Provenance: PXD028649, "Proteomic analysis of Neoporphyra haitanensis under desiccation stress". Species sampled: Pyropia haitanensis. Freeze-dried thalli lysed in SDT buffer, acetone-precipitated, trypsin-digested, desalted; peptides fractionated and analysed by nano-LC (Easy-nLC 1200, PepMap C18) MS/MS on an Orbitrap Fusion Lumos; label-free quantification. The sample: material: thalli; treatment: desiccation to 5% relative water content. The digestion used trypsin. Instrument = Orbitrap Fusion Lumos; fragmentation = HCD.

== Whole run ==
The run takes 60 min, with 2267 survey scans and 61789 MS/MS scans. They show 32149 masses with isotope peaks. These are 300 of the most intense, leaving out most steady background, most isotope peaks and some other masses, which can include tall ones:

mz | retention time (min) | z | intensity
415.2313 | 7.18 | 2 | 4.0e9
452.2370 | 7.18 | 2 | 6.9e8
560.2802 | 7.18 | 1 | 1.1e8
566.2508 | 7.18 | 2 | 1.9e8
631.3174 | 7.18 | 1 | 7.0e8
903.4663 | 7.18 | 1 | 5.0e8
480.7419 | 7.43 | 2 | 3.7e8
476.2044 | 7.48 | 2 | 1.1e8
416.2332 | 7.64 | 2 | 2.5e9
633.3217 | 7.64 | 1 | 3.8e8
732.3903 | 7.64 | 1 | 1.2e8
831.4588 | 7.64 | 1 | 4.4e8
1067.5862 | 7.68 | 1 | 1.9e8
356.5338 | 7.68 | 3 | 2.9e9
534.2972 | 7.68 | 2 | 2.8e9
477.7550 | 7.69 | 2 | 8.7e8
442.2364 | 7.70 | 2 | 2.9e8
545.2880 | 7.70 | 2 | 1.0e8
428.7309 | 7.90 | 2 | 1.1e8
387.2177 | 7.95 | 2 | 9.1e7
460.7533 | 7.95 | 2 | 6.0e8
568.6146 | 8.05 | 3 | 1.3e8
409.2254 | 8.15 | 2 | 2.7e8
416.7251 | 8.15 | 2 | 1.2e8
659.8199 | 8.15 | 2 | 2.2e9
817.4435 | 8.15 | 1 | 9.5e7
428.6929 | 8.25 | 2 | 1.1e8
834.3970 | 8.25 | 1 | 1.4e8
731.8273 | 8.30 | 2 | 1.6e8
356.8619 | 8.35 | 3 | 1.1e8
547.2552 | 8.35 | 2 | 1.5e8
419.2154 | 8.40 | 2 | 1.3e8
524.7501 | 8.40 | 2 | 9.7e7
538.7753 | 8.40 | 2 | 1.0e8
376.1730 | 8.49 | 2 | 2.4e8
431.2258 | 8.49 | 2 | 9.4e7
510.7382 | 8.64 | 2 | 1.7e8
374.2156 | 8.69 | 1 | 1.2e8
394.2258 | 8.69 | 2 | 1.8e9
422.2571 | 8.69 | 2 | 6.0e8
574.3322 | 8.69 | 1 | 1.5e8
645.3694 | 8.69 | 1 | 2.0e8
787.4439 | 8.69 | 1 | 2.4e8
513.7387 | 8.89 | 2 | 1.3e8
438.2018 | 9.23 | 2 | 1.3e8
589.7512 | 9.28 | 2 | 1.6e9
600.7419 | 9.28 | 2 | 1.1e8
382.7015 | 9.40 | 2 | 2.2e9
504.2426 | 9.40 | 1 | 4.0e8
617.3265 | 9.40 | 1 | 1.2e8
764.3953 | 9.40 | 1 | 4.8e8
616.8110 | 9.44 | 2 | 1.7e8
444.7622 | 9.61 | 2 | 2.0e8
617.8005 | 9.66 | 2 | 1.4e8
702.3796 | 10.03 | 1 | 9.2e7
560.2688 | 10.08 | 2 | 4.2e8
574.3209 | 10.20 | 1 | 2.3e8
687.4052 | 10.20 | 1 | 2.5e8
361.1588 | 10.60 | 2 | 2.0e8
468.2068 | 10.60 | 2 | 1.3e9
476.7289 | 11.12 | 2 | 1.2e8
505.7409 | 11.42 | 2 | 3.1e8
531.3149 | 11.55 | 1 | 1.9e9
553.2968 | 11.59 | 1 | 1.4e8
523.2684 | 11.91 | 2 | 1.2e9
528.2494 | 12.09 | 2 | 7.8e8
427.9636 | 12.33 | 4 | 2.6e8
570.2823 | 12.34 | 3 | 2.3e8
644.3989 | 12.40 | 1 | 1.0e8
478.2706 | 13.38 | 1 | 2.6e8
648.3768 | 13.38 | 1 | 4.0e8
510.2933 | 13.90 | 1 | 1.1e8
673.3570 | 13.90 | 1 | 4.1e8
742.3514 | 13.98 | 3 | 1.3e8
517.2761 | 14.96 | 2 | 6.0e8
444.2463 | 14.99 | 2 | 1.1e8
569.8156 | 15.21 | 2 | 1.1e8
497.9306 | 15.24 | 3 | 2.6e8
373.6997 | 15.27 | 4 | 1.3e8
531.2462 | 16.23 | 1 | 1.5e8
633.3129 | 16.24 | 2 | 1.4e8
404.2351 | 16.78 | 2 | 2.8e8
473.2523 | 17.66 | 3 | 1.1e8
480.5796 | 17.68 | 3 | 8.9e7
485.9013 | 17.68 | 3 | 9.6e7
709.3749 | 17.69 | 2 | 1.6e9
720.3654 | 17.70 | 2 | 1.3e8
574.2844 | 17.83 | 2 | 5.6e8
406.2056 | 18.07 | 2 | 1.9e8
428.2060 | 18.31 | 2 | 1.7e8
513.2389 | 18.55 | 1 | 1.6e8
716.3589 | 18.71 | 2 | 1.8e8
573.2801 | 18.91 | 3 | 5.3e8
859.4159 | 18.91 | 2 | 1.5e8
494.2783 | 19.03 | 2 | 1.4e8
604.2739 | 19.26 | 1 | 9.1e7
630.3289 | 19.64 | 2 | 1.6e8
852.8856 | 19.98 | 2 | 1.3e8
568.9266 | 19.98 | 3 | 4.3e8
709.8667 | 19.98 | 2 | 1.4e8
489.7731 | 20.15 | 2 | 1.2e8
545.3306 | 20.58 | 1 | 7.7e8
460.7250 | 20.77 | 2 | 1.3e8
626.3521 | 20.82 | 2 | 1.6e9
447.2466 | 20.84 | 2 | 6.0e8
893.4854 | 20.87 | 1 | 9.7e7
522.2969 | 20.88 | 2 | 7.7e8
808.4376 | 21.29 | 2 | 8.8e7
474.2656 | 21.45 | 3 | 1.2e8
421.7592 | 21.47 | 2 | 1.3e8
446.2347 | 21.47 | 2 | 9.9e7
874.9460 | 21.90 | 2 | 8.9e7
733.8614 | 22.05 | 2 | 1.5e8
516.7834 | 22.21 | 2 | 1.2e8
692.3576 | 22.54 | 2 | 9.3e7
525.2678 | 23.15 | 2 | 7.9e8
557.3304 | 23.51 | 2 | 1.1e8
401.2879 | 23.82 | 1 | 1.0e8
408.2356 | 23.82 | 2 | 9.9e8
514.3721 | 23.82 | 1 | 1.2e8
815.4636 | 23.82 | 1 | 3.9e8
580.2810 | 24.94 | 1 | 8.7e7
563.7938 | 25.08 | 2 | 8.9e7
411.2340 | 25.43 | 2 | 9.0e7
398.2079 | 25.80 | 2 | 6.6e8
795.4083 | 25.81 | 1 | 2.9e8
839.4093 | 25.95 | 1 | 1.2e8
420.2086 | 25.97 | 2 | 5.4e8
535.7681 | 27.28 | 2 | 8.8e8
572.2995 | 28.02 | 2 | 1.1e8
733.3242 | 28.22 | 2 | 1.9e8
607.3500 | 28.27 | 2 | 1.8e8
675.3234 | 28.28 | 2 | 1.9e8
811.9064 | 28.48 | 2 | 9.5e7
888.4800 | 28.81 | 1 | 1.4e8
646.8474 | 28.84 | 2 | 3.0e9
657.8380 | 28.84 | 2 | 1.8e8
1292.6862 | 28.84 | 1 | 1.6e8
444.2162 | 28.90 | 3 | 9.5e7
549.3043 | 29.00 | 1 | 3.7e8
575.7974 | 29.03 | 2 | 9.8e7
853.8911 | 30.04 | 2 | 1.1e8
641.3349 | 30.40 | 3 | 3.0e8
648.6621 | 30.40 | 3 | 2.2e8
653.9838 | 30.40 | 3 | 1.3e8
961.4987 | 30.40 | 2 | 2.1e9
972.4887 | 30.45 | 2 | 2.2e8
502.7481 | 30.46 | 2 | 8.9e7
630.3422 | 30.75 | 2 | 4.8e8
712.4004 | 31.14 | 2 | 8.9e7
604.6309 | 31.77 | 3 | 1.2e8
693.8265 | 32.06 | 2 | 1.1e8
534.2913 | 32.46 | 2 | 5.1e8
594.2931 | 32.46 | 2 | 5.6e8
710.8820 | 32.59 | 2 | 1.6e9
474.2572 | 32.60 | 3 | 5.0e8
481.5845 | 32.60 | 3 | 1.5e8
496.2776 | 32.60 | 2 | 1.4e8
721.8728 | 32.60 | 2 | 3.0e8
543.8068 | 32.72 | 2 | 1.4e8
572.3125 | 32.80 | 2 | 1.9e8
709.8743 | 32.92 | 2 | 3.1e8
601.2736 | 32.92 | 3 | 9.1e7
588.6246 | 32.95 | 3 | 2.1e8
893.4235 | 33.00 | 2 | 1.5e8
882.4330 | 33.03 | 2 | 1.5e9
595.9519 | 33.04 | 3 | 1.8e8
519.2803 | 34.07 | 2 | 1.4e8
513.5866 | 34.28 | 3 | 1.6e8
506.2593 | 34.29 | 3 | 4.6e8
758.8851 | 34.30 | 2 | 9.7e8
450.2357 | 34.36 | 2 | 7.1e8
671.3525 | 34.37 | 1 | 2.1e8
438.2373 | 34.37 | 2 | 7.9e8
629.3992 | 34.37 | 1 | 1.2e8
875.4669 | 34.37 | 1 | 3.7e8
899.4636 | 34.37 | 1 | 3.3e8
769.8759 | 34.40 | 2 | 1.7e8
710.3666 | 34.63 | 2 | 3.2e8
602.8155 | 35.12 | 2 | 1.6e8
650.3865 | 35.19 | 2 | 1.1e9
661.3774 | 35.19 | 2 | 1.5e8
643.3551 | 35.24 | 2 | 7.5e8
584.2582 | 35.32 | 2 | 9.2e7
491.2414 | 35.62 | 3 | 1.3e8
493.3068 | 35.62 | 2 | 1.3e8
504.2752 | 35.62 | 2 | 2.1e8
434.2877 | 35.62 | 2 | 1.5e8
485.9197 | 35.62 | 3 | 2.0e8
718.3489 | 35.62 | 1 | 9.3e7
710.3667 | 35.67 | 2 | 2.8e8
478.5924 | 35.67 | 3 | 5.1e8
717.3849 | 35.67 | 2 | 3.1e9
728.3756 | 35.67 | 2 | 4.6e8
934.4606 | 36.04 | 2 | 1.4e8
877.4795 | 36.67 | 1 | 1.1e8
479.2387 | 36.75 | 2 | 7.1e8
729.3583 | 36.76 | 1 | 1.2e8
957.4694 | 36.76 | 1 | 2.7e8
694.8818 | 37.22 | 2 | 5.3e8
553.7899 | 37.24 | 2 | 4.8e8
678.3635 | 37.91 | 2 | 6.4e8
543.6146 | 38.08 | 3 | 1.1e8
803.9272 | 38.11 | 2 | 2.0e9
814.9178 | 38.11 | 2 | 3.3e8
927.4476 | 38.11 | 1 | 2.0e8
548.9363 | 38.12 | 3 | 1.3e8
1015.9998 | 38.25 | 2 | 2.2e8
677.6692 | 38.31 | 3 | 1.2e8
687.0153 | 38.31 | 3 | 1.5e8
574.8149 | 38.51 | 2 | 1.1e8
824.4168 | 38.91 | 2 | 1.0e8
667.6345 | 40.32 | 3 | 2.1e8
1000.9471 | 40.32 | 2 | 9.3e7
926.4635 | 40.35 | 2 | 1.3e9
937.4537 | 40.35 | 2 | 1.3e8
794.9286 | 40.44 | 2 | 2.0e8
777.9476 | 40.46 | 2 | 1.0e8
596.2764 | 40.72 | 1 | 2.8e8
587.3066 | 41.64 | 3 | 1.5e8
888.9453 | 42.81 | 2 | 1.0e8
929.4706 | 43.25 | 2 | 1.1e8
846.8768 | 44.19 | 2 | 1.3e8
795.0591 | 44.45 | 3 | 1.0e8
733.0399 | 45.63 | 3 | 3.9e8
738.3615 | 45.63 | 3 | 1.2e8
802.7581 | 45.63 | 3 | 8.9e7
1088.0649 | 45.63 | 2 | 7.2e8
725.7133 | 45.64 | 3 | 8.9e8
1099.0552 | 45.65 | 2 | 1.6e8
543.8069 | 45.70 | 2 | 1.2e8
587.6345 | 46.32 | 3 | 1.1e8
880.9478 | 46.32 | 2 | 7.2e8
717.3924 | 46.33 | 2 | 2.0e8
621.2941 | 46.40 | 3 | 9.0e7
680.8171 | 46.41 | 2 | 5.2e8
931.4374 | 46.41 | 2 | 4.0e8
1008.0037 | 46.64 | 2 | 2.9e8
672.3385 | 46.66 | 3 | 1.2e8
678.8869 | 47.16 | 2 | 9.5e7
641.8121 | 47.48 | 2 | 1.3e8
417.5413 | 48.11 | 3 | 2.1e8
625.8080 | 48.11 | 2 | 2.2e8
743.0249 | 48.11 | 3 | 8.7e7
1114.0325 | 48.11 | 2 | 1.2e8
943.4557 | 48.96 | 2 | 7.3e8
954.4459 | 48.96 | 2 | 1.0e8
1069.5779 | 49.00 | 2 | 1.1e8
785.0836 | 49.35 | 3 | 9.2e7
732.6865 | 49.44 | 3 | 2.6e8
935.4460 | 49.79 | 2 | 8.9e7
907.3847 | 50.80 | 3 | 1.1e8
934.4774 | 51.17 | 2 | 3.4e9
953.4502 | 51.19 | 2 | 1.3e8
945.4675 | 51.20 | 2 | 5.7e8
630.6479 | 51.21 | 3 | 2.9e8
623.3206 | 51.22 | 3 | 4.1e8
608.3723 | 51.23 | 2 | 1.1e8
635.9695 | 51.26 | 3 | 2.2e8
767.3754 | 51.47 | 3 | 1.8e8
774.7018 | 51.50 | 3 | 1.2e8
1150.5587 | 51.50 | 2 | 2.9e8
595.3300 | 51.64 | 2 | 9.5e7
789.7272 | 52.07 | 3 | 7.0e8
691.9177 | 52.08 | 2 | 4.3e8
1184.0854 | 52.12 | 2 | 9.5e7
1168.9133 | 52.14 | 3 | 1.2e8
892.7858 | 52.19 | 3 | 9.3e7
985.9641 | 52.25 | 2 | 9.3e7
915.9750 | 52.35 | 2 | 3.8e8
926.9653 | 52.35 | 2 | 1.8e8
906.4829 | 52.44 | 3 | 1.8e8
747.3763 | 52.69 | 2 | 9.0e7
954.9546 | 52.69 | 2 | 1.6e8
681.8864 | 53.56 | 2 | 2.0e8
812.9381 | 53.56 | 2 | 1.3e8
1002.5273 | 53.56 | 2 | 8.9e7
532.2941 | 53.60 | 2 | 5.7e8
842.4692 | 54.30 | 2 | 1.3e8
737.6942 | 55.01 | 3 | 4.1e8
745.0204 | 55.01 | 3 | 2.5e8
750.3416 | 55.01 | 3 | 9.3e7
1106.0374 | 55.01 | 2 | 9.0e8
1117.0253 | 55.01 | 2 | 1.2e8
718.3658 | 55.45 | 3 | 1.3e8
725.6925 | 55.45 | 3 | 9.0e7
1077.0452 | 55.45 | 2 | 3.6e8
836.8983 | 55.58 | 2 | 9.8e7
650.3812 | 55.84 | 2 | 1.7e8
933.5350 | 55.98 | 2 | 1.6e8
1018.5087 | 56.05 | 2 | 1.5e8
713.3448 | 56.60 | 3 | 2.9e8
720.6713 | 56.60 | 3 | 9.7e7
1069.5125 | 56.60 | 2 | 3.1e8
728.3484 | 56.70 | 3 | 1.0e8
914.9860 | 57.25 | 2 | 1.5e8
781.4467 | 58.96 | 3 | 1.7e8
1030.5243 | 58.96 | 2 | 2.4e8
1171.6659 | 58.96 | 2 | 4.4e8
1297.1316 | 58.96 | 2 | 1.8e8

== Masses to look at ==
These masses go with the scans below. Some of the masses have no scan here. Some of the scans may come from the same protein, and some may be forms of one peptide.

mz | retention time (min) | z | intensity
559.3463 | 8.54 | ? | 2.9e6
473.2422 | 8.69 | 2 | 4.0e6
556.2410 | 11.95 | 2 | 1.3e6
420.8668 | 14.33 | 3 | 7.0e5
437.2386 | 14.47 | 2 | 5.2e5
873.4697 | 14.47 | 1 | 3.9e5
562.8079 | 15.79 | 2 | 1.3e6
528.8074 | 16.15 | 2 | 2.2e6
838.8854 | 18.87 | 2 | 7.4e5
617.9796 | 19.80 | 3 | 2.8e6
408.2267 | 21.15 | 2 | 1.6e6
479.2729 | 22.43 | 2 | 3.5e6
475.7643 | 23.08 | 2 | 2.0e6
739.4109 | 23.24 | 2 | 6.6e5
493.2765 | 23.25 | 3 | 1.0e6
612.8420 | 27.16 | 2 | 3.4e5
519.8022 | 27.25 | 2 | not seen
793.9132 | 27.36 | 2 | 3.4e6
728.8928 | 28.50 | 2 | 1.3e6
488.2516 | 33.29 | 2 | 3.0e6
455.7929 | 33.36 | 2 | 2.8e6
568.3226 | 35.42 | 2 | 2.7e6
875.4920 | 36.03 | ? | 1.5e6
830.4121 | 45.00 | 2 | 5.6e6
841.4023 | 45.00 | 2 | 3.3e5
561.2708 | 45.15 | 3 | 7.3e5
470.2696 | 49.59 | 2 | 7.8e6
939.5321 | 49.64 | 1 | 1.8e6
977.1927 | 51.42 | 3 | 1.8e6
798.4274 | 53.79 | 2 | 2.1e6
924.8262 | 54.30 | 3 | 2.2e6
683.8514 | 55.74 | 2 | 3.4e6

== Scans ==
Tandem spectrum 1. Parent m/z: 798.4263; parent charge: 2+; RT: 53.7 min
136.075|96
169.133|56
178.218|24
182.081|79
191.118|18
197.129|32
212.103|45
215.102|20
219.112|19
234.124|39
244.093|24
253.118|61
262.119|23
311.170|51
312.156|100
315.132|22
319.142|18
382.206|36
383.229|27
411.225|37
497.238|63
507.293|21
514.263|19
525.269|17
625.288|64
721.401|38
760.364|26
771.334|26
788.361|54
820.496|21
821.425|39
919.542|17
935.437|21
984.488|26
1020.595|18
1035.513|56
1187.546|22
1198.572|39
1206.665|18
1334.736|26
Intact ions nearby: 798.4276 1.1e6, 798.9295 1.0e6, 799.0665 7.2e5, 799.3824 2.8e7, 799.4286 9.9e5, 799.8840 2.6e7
Shortlist:
1. NFGADATVVQYLGLK 90%
From: Uncharacterized protein (I4F81_002965, A0ACC3BSH6, Pyropia yezoensis)
Annotated peaks: 136.075: imm. Y; 234.124: a2; 262.119: b2; 319.142: b3; 820.496: y7; 1206.665: y11; 1334.736: y13

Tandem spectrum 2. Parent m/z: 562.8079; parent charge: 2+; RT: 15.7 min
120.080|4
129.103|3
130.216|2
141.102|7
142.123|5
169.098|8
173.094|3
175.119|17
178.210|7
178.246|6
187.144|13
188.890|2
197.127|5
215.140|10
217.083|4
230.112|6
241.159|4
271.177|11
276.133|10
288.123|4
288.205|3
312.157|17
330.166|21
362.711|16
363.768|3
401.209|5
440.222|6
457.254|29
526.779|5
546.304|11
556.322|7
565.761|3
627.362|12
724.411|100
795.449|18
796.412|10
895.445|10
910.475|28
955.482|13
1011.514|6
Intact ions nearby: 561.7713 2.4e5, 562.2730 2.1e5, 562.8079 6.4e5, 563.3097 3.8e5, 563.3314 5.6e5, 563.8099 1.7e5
Shortlist:
1. LTDAPAVPNAR 99%
From: Uncharacterized protein (I4F81_011882, A0ACC3CHI6, Pyropia yezoensis)
Annotated peaks: 141.102: AP-CO internal; 169.098: AP internal; 175.119: y1; 187.144: a2; 197.127: b2-H2O; 215.140: b2; 217.083: TD internal; 312.157: b3-H2O; 330.166: b3; 362.711: y7++; 401.209: b4; 440.222: y4-NH3; 457.254: y4; 556.322: y5; 627.362: y6; 724.411: y7; 795.449: y8; 910.475: y9; 1011.514: y10

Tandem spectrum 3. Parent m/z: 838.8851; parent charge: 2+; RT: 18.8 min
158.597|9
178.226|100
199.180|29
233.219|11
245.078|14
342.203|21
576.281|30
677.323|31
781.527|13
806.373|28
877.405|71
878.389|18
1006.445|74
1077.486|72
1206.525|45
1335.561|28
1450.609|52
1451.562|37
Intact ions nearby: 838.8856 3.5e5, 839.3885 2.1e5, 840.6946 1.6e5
Shortlist:
1. LLDEEAEAETGESGAR 99%
From: Uncharacterized protein (I4F81_000749, A0ACC3BJR0, Pyropia yezoensis)
Annotated peaks: 199.180: a2; 245.078: DE internal; 342.203: b3; 576.281: y6; 677.323: y7; 806.373: y8; 877.405: y9; 1006.445: y10; 1077.486: y11; 1206.525: y12; 1335.561: y13; 1450.609: y14

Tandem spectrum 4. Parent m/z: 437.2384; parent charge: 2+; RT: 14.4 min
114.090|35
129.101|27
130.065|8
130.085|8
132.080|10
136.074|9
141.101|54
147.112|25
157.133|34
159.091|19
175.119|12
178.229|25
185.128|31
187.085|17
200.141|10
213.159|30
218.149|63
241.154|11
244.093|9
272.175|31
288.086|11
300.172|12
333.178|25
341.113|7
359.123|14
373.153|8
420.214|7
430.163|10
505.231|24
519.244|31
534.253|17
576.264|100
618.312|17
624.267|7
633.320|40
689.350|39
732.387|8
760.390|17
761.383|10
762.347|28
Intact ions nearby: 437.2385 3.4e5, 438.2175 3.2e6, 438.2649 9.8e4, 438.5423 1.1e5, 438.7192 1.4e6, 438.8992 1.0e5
Shortlist:
1. LAAGLDEGK 90%
From: Uncharacterized protein (I4F81_009507, A0ACC3CA51, Pyropia yezoensis)
Annotated peaks: 129.101: y1-H2O; 130.085: y1-NH3; 147.112: y1; 157.133: a2; 185.128: b2; 333.178: y3; 618.312: y6; 689.350: y7; 760.390: y8

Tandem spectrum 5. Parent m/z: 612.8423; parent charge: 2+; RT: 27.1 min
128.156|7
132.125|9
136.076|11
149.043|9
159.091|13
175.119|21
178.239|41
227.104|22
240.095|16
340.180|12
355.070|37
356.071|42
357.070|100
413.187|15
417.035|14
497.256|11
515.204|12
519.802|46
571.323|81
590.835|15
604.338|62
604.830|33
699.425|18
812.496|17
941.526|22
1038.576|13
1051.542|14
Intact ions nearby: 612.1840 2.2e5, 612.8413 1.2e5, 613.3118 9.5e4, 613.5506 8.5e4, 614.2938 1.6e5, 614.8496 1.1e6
Shortlist:
1. WPEIKPTTPR 99%
From: Uncharacterized protein (I4F81_011984, A0ACC3CI72, Pyropia yezoensis)
Annotated peaks: 159.091: imm. W; 175.119: y1; 227.104: PE internal; 413.187: b3; 519.802: y9++; 571.323: y5; 604.338: prec-NH3++; 699.425: y6; 812.496: y7; 941.526: y8; 1038.576: y9

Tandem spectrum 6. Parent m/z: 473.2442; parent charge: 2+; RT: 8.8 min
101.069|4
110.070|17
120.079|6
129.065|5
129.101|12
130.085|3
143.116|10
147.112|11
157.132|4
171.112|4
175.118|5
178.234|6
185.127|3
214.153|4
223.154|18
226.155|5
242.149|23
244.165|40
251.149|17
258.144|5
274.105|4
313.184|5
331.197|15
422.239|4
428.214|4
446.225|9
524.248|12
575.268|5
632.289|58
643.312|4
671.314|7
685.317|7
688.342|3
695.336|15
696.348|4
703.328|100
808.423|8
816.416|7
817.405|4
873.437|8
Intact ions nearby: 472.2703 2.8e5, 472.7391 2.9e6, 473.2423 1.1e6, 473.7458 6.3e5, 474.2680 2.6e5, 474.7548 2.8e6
Shortlist:
1. HLSGEFQK 90%
From: Uncharacterized protein (I4F81_002868, A0ACC3BQN6, Pyropia yezoensis)
Annotated peaks: 101.069: imm. Q; 110.070: imm. H; 120.079: imm. F; 129.101: y1-H2O; 130.085: y1-NH3; 147.112: y1; 223.154: a2; 251.149: b2; 258.144: y2-NH3; 274.105: SGE internal; 422.239: y3; 524.248: b5; 671.314: b6; 695.336: y6; 808.423: y7
Likely interfering peptide: AGIAGEDSPK, 2+, precursor 472.74. Ions: 129.065: b2; 242.149: b3; 244.165: y2; 313.184: b4; 331.197: y3; 446.225: y4; 575.268: y5; 632.289: y6; 703.328: y7

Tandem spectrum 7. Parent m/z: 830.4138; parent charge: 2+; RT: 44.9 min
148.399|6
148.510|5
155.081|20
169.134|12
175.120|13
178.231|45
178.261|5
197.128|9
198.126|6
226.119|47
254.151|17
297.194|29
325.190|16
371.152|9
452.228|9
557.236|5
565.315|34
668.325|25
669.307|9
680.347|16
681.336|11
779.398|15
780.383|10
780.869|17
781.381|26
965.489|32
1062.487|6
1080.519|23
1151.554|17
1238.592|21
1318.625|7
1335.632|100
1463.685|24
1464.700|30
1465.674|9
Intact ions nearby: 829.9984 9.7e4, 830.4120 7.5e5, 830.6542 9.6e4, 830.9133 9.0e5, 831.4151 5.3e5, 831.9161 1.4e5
Shortlist:
1. VPGAPSADWVDIYNR 99%
From: Uncharacterized protein (I4F81_008442, A0ACC3C6S4, Pyropia yezoensis)
Annotated peaks: 155.081: PG internal; 169.134: a2; 175.120: y1; 197.128: b2; 226.119: PGA internal; 254.151: b3; 297.194: a4; 325.190: b4; 452.228: y3; 557.236: PSADW internal; 565.315: y4; 668.325: y11++; 680.347: y5; 779.398: y6; 780.869: y14++; 965.489: y7; 1062.487: y8-H2O; 1080.519: y8; 1151.554: y9; 1238.592: y10; 1318.625: y11-NH3; 1335.632: y11; 1463.685: y13; 1464.700: y13 iso1

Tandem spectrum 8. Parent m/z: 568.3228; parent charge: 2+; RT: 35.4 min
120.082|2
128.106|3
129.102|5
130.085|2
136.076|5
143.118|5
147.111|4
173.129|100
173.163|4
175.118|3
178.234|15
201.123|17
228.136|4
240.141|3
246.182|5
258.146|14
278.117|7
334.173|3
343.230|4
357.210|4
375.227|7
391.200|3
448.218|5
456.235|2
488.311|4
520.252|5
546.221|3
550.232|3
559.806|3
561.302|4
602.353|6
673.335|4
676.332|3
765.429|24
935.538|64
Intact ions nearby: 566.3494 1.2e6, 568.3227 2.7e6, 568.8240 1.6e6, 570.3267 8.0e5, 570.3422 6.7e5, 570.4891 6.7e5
Shortlist:
1. TVGIYNIEVK 99%
From: Large ribosomal subunit protein bL9c (rpl9, M9PR02, Pyropia haitanensis)
Annotated peaks: 129.102: y1-H2O; 130.085: y1-NH3; 136.076: imm. Y; 147.111: y1; 173.129: a2; 201.123: b2; 228.136: NI internal; 246.182: y2; 258.146: b3; 278.117: YN internal; 357.210: y3-H2O; 375.227: y3; 391.200: IYN internal; 488.311: y4; 559.806: prec-NH3++; 602.353: y5; 765.429: y6; 935.538: y8

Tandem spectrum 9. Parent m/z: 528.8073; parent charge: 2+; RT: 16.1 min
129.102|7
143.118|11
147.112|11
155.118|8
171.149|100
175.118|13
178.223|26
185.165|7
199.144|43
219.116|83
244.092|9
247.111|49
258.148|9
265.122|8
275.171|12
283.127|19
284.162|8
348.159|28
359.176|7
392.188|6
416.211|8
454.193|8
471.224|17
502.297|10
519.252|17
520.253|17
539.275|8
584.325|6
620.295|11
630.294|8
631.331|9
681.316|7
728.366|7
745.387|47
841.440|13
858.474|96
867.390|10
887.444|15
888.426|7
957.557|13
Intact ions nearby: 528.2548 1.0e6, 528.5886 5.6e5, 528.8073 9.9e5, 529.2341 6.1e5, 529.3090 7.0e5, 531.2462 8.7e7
Shortlist:
1. VVLNENIQK 98%
From: Large ribosomal subunit protein bL9c (rpl9, M9PR02, Pyropia haitanensis)
Annotated peaks: 129.102: y1-H2O; 147.112: y1; 171.149: a2; 199.144: b2; 244.092: NE internal; 258.148: y2-NH3; 275.171: y2; 502.297: y4; 631.331: y5; 728.366: y6-NH3; 745.387: y6; 841.440: y7-NH3; 858.474: y7

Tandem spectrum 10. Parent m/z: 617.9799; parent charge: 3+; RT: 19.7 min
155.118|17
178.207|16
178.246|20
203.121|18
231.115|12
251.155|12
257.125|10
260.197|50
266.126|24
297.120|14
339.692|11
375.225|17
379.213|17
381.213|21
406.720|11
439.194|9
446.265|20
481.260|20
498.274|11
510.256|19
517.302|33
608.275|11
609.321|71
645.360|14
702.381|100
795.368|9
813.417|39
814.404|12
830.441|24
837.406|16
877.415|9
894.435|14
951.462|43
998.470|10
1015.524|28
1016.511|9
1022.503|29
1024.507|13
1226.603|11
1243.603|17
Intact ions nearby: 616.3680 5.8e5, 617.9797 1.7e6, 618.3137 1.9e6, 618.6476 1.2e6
Shortlist:
1. VMIHQPMGGAQGQAADIK 99%
From: Uncharacterized protein (I4F81_008442, A0ACC3C6S4, Pyropia yezoensis)
Annotated peaks: 203.121: a2; 231.115: b2; 257.125: GAQ internal; 260.197: y2; 266.126: HQ internal; 375.225: y3; 379.213: IHQ internal; 406.720: y8-H2O++; 446.265: y4; 481.260: b4; 517.302: y5; 609.321: b5; 645.360: y6; 702.381: y7; 813.417: y8-NH3; 830.441: y8; 837.406: b7; 877.415: b8-NH3; 894.435: b8; 951.462: b9; 1015.524: y11; 1022.503: b10; 1226.603: y13-NH3; 1243.603: y13

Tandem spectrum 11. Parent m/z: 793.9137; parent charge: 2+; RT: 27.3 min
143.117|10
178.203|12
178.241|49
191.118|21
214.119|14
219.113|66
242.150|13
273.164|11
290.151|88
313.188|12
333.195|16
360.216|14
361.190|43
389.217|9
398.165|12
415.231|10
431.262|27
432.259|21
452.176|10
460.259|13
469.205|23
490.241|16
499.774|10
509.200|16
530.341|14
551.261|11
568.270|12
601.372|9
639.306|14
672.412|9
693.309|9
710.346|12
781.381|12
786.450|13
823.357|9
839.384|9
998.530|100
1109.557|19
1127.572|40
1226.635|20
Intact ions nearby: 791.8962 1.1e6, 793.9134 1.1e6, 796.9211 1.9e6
Shortlist:
1. FAAAVEPDNAAVAAAAK 99%
From: Uncharacterized protein (I4F81_003850, A0ACC3BUA8, Pyropia yezoensis)
Annotated peaks: 191.118: a2; 214.119: AAA internal; 219.113: b2; 242.150: AAV internal; 290.151: b3; 313.188: AAAV internal; 333.195: a4; 361.190: b4; 398.165: PDNA internal; 431.262: y5; 432.259: a5; 460.259: b5; 469.205: PDNAA internal; 499.774: y11++; 601.372: y7; 672.412: y8; 786.450: y9; 998.530: y11; 1109.557: y12-H2O; 1127.572: y12; 1226.635: y13

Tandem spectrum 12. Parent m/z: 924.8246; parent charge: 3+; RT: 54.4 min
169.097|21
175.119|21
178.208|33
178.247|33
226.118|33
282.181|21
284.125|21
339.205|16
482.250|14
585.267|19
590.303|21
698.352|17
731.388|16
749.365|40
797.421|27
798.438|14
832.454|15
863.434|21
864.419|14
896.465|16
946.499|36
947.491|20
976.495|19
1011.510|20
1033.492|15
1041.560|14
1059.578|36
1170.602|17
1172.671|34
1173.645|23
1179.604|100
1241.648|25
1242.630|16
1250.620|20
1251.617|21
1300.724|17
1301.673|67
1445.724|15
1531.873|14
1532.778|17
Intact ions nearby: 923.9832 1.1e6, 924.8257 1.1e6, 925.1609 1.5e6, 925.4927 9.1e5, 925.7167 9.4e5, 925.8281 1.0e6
Shortlist:
1. LAGNPQLTFVEAPALAPADVVIDDAHK 90%
From: Uncharacterized protein (I4F81_002868, A0ACC3BQN6, Pyropia yezoensis)
Annotated peaks: 282.181: PAL internal; 284.125: y5-H2O++; 339.205: PQL internal; 585.267: y5; 590.303: y11++; 698.352: y6; 797.421: y7; 1011.510: y9; 1041.560: b10; 1170.602: b11; 1179.604: y11; 1241.648: b12; 1250.620: y12; 1251.617: y12 iso1

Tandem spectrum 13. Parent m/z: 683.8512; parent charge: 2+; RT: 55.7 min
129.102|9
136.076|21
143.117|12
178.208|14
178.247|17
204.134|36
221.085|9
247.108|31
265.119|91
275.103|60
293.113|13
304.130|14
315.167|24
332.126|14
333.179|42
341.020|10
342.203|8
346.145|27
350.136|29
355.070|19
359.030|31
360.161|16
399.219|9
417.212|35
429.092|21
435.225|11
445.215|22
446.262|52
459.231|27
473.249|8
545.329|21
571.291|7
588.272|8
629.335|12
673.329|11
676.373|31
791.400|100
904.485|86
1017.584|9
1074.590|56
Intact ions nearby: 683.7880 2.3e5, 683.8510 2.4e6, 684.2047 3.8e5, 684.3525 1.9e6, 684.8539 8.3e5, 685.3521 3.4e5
Shortlist:
1. EYGLIDMVIEGK 99%
From: Uncharacterized protein (I4F81_008442, A0ACC3C6S4, Pyropia yezoensis)
Annotated peaks: 129.102: y1-H2O; 136.076: imm. Y; 204.134: y2; 265.119: a2; 275.103: b2-H2O; 293.113: b2; 315.167: y3-H2O; 332.126: b3-H2O; 333.179: y3; 342.203: LID internal; 346.145: DMV internal; 350.136: b3; 360.161: IDM internal; 445.215: b4-H2O; 446.262: y4; 459.231: IDMV internal; 545.329: y5; 673.329: b6-H2O; 676.373: y6; 791.400: y7; 904.485: y8; 1074.590: y10

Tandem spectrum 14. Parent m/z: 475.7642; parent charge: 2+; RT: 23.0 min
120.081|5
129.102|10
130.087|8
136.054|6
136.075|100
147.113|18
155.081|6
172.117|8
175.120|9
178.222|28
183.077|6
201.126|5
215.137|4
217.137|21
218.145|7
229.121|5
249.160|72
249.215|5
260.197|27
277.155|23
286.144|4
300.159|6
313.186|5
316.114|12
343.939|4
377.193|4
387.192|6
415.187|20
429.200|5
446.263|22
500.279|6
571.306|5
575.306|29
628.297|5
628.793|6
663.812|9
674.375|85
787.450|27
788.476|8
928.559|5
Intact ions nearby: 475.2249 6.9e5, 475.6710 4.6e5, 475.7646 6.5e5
Shortlist:
1. YILDADIK 80%
From: Reverse transcriptase domain-containing protein (orf543, A0A286PT66, Pyropia yezoensis), if the peptide is right
Annotated peaks: 129.102: y1-H2O; 130.087: y1-NH3; 136.075: imm. Y; 147.113: y1; 229.121: LD internal; 249.160: a2; 260.197: y2; 277.155: b2; 446.263: y4; 674.375: y6; 787.450: y7

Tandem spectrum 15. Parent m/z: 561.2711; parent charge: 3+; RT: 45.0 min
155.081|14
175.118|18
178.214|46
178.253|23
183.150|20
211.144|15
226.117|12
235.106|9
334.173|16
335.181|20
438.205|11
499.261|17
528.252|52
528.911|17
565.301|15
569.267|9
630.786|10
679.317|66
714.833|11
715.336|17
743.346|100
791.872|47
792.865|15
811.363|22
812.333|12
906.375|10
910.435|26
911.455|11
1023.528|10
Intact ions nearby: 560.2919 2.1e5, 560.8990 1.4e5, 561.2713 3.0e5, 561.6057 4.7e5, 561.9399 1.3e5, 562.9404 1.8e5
Relative to scan 7, the neutral mass is about 21.98 Da heavier. Recurring here: that scan's y1 and y4. Moved by the same mass, divided by the ion's charge: that scan's y11++ to 679.317, y14++ to 791.872.
Shortlist:
1. VPGAPSADWVDIYNR with a sodium ion in place of a proton (+21.982 Da); the site is not settled 90%
From: Uncharacterized protein (I4F81_008442, A0ACC3C6S4, Pyropia yezoensis)
Annotated peaks: 175.118: y1; 226.117: PGA internal; 528.252: y14+++; 565.301: y4; 630.786: y10++; 679.317: y11++; 714.833: y12++; 715.336: y12++ iso1; 743.346: y13++; 791.872: y14++

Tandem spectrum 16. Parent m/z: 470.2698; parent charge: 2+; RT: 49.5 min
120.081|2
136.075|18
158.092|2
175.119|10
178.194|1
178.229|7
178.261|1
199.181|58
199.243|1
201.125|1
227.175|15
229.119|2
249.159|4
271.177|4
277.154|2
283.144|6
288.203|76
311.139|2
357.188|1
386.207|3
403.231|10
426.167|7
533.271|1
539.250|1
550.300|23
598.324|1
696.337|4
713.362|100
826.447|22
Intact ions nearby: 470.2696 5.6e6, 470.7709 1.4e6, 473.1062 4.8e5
Shortlist:
1. LLYFDLR 99%
From: Uncharacterized protein (I4F81_011984, A0ACC3CI72, Pyropia yezoensis)
Annotated peaks: 120.081: imm. F; 136.075: imm. Y; 158.092: y1-NH3; 175.119: y1; 199.181: a2; 201.125: DL-CO internal; 227.175: b2; 229.119: DL internal; 249.159: LY-CO internal; 271.177: y2-NH3; 277.154: LY internal; 283.144: YF-CO internal; 288.203: y2; 311.139: YF internal; 357.188: y5++; 386.207: y3-NH3; 403.231: y3; 426.167: YFD internal; 533.271: y4-NH3; 539.250: LYFD internal; 550.300: y4; 696.337: y5-NH3; 713.362: y5; 826.447: y6

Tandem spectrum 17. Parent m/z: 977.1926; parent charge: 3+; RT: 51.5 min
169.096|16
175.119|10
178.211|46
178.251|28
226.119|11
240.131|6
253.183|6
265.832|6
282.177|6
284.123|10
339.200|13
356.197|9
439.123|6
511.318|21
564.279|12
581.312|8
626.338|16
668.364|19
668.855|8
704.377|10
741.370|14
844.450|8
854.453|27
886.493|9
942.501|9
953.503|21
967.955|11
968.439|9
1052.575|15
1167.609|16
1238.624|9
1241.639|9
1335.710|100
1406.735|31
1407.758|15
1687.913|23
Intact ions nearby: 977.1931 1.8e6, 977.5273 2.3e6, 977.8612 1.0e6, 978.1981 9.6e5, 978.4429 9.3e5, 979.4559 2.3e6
Shortlist:
1. LAGNPQLTFVEAPALAPADVVIDDAHKR isolated at M+1 99%
From: Uncharacterized protein (I4F81_002868, A0ACC3BQN6, Pyropia yezoensis)
Annotated peaks: 169.096: AP internal; 175.119: y1; 226.119: PQ internal; 284.123: PAD internal; 339.200: PQL internal; 356.197: b4; 511.318: y4; 564.279: b6-NH3; 581.312: b6; 626.338: y5; 668.364: y12++; 741.370: y6; 844.450: y16++; 854.453: y7; 942.501: b9; 953.503: y8; 1052.575: y9; 1167.609: y10; 1241.639: b12; 1335.710: y12; 1406.735: y13; 1687.913: y16

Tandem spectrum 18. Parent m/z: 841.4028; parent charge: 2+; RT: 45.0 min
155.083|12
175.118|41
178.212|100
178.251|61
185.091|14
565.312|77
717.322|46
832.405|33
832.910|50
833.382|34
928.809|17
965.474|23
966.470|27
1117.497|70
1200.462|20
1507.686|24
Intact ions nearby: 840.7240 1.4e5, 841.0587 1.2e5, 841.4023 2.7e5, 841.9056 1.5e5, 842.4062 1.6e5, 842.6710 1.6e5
Shortlist: none found

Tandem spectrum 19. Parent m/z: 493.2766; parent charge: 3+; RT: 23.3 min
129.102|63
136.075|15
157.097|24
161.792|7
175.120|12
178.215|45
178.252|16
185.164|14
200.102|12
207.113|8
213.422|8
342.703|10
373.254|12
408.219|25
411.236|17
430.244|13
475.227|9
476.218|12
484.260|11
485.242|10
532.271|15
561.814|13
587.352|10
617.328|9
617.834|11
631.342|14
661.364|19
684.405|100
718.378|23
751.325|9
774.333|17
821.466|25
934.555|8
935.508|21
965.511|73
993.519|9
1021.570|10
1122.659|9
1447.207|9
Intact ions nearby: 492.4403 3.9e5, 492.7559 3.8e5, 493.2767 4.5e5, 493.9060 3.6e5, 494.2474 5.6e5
Shortlist:
1. GVAQTSLHPVDVVR 99%
From: Uncharacterized protein (I4F81_001431, A0ACC3BMW6, Pyropia yezoensis)
Annotated peaks: 129.102: a2; 157.097: b2; 175.120: y1; 200.102: AQ internal; 342.703: y6++; 373.254: y3; 411.236: y7++; 561.814: y10++; 587.352: y5; 617.328: y11-NH3++; 617.834: y11-NH3++ iso1; 661.364: y12++; 684.405: y6; 821.466: y7; 934.555: y8; 1021.570: y9

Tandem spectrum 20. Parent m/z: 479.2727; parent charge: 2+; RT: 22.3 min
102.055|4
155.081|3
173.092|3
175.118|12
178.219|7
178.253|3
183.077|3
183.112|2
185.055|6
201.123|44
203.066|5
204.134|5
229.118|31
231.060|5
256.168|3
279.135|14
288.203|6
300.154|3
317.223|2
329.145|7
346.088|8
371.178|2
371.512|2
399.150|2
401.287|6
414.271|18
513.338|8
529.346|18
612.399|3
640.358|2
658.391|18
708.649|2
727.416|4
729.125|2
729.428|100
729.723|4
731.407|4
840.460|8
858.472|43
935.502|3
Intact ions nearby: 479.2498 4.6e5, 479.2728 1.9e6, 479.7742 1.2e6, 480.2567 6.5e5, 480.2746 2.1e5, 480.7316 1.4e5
Shortlist:
1. VEAEQILR 99%
From: Uncharacterized protein (I4F81_008442, A0ACC3C6S4, Pyropia yezoensis)
Annotated peaks: 102.055: imm. E; 175.118: y1; 201.123: a2; 229.118: b2; 288.203: y2; 300.154: b3; 329.145: AEQ internal; 401.287: y3; 529.346: y4; 658.391: y5; 729.428: y6; 840.460: y7-H2O; 858.472: y7

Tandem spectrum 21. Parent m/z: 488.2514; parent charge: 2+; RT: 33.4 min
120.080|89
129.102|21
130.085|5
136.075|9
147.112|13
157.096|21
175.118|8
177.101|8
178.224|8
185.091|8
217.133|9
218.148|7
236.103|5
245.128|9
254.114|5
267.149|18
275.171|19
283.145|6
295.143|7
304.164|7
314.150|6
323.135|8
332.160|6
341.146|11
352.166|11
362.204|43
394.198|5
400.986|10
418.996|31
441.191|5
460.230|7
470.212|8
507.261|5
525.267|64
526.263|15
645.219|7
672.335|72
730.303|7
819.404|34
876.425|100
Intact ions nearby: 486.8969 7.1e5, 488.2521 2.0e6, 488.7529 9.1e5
Shortlist:
1. VGFFYSGAK 99%
From: Uncharacterized protein (I4F81_000445, A0ACC3BJA7, Pyropia yezoensis)
Annotated peaks: 120.080: imm. F; 129.102: a2; 130.085: y1-NH3; 136.075: imm. Y; 147.112: y1; 157.096: b2; 218.148: y2; 267.149: FF-CO internal; 275.171: y3; 295.143: FF internal; 304.164: b3; 352.166: GFF internal; 362.204: y4; 507.261: y5-H2O; 525.267: y5; 672.335: y6; 819.404: y7; 876.425: y8

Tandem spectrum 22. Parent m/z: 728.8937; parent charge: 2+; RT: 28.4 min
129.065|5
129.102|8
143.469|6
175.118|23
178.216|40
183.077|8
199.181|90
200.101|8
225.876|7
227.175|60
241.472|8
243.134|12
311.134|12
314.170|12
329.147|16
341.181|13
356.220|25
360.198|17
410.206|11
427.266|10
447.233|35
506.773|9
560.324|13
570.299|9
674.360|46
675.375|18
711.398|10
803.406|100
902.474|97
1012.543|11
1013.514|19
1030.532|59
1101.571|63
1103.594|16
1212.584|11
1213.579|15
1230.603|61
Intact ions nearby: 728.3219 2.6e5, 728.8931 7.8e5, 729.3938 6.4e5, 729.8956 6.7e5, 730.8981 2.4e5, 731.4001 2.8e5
Shortlist:
1. LLEAQVENISGQR 99%
From: Uncharacterized protein (I4F81_011882, A0ACC3CHI6, Pyropia yezoensis)
Annotated peaks: 175.118: y1; 199.181: a2; 227.175: b2; 243.134: LE internal; 311.134: EAQ-H2O internal; 314.170: LEA internal; 329.147: EAQ internal; 356.220: b3; 360.198: y3; 447.233: y4; 560.324: y5; 674.360: y6; 803.406: y7; 902.474: y8; 1013.514: y9-NH3; 1030.532: y9; 1101.571: y10; 1213.579: y11-NH3; 1230.603: y11

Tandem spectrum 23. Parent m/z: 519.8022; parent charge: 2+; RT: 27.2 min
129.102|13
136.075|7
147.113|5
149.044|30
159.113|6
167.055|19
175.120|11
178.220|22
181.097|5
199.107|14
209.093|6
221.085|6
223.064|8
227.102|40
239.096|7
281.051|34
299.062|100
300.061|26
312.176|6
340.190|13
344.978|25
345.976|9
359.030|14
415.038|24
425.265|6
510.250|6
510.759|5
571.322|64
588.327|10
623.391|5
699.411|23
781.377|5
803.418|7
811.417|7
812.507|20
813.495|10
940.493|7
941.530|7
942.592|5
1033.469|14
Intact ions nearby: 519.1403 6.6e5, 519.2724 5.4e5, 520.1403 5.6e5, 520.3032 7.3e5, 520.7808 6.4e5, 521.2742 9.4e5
Compared with scan 5, the neutral mass is about 186.08 Da lighter. The peaks in common include that scan's y1, y5, y6, y7 and y8. Moved by the same mass: that scan's b3 to 227.102 (b2 here).
Shortlist:
1. PEIKPTTPR 99%
From: Uncharacterized protein (I4F81_011984, A0ACC3CI72, Pyropia yezoensis)
Annotated peaks: 175.120: y1; 199.107: a2; 209.093: b2-H2O; 227.102: b2; 340.190: b3; 571.322: y5; 699.411: y6; 812.507: y7; 941.530: y8

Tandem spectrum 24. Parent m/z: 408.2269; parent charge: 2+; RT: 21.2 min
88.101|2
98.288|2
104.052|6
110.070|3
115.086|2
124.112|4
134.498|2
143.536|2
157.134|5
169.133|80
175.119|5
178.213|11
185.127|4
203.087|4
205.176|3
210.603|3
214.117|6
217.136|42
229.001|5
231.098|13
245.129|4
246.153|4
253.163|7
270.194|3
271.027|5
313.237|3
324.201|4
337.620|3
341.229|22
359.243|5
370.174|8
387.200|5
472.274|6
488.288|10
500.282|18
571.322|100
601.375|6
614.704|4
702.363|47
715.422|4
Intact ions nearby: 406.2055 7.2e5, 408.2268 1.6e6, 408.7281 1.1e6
Shortlist:
1. LMAIRPD 90%
From: Uncharacterized protein (I4F81_000445, A0ACC3BJA7, Pyropia yezoensis)
Annotated peaks: 104.052: imm. M; 203.087: MA internal; 217.136: a2; 231.098: y2; 245.129: b2; 270.194: IR internal; 341.229: AIR internal; 370.174: y3-NH3; 387.200: y3; 472.274: MAIR internal; 500.282: y4; 571.322: y5; 702.363: y6

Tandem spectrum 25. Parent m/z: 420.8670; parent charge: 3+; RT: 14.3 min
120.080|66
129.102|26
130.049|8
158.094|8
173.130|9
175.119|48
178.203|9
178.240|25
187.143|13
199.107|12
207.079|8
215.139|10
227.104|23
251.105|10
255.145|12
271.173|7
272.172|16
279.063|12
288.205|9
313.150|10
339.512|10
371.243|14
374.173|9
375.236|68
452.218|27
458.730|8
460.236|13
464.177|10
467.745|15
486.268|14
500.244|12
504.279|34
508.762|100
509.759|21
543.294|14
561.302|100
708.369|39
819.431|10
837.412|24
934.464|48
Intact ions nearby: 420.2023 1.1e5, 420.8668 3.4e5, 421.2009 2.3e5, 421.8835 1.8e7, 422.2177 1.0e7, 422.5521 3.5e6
Shortlist: unassigned

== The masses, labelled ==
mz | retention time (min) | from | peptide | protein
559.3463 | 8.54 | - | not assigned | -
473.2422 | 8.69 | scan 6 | HLSGEFQK | Uncharacterized protein (A0ACC3BQN6)
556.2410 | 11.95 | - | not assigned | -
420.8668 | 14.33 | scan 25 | not assigned | -
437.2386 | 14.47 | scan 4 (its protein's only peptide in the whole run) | LAAGLDEGK | Uncharacterized protein (A0ACC3CA51) (rests on one peptide)
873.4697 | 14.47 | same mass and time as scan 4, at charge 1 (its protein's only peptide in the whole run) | LAAGLDEGK | Uncharacterized protein (A0ACC3CA51) (rests on one peptide)
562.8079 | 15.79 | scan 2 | LTDAPAVPNAR | Uncharacterized protein (A0ACC3CHI6)
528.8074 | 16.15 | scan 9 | VVLNENIQK | rpl9
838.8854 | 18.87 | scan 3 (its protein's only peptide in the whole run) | LLDEEAEAETGESGAR | Uncharacterized protein (A0ACC3BJR0) (rests on one peptide)
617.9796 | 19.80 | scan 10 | VMIHQPMGGAQGQAADIK | Uncharacterized protein (A0ACC3C6S4)
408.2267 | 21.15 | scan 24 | LMAIRPD | Uncharacterized protein (A0ACC3BJA7)
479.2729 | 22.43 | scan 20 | VEAEQILR | Uncharacterized protein (A0ACC3C6S4)
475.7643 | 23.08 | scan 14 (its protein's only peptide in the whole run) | YILDADIK (uncertain) | orf543, if the peptide is right (rests on one peptide)
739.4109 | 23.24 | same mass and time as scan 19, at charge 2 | GVAQTSLHPVDVVR | Uncharacterized protein (A0ACC3BMW6)
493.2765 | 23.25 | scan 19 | GVAQTSLHPVDVVR | Uncharacterized protein (A0ACC3BMW6)
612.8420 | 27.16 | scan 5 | WPEIKPTTPR | Uncharacterized protein (A0ACC3CI72)
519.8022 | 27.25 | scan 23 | PEIKPTTPR | Uncharacterized protein (A0ACC3CI72)
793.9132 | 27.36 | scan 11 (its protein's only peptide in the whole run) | FAAAVEPDNAAVAAAAK | Uncharacterized protein (A0ACC3BUA8) (rests on one peptide)
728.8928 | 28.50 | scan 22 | LLEAQVENISGQR | Uncharacterized protein (A0ACC3CHI6)
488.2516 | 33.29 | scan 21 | VGFFYSGAK | Uncharacterized protein (A0ACC3BJA7)
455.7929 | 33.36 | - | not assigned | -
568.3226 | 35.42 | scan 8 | TVGIYNIEVK | rpl9
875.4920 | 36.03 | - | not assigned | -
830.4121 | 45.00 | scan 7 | VPGAPSADWVDIYNR | Uncharacterized protein (A0ACC3C6S4)
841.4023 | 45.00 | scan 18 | not assigned | -
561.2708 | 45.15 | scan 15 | VPGAPSADWVDIYNR, carrying a sodium ion in place of a proton (+21.982 Da) at an undetermined site | Uncharacterized protein (A0ACC3C6S4)
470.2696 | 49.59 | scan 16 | LLYFDLR | Uncharacterized protein (A0ACC3CI72)
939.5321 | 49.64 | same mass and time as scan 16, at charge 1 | LLYFDLR | Uncharacterized protein (A0ACC3CI72)
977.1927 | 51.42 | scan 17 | LAGNPQLTFVEAPALAPADVVIDDAHKR isolated at M+1 | Uncharacterized protein (A0ACC3BQN6)
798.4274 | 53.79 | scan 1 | NFGADATVVQYLGLK | Uncharacterized protein (A0ACC3BSH6)
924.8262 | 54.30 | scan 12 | LAGNPQLTFVEAPALAPADVVIDDAHK | Uncharacterized protein (A0ACC3BQN6)
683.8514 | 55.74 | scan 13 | EYGLIDMVIEGK | Uncharacterized protein (A0ACC3C6S4)

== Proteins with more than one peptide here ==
- Scans 2 and 22: 2 peptides of Uncharacterized protein (I4F81_011882, A0ACC3CHI6, Pyropia yezoensis). These scans cover residues 49-61 and 155-165 of its 214 residues.
- Scans 5, 16 and 23: 3 peptides of Uncharacterized protein (I4F81_011984, A0ACC3CI72, Pyropia yezoensis). These scans cover residues 3-9 and 36-45 of its 207 residues.
- Scans 6, 12 and 17: 3 peptides of Uncharacterized protein (I4F81_002868, A0ACC3BQN6, Pyropia yezoensis). These scans cover residues 105-112 and 243-270 of its 292 residues.
- Scans 7, 10, 13, 15 and 20: 4 peptides of Uncharacterized protein (I4F81_008442, A0ACC3C6S4, Pyropia yezoensis). These scans cover residues 57-71, 168-193 and 230-241 of its 245 residues.
- Scans 8 and 9: 2 peptides of Large ribosomal subunit protein bL9c (rpl9, M9PR02, Pyropia haitanensis). These scans cover residues 8-16 and 128-137 of its 155 residues.
- Scans 21 and 24: 2 peptides of Uncharacterized protein (I4F81_000445, A0ACC3BJA7, Pyropia yezoensis). These scans cover residues 124-132 and 187-193 of its 193 residues.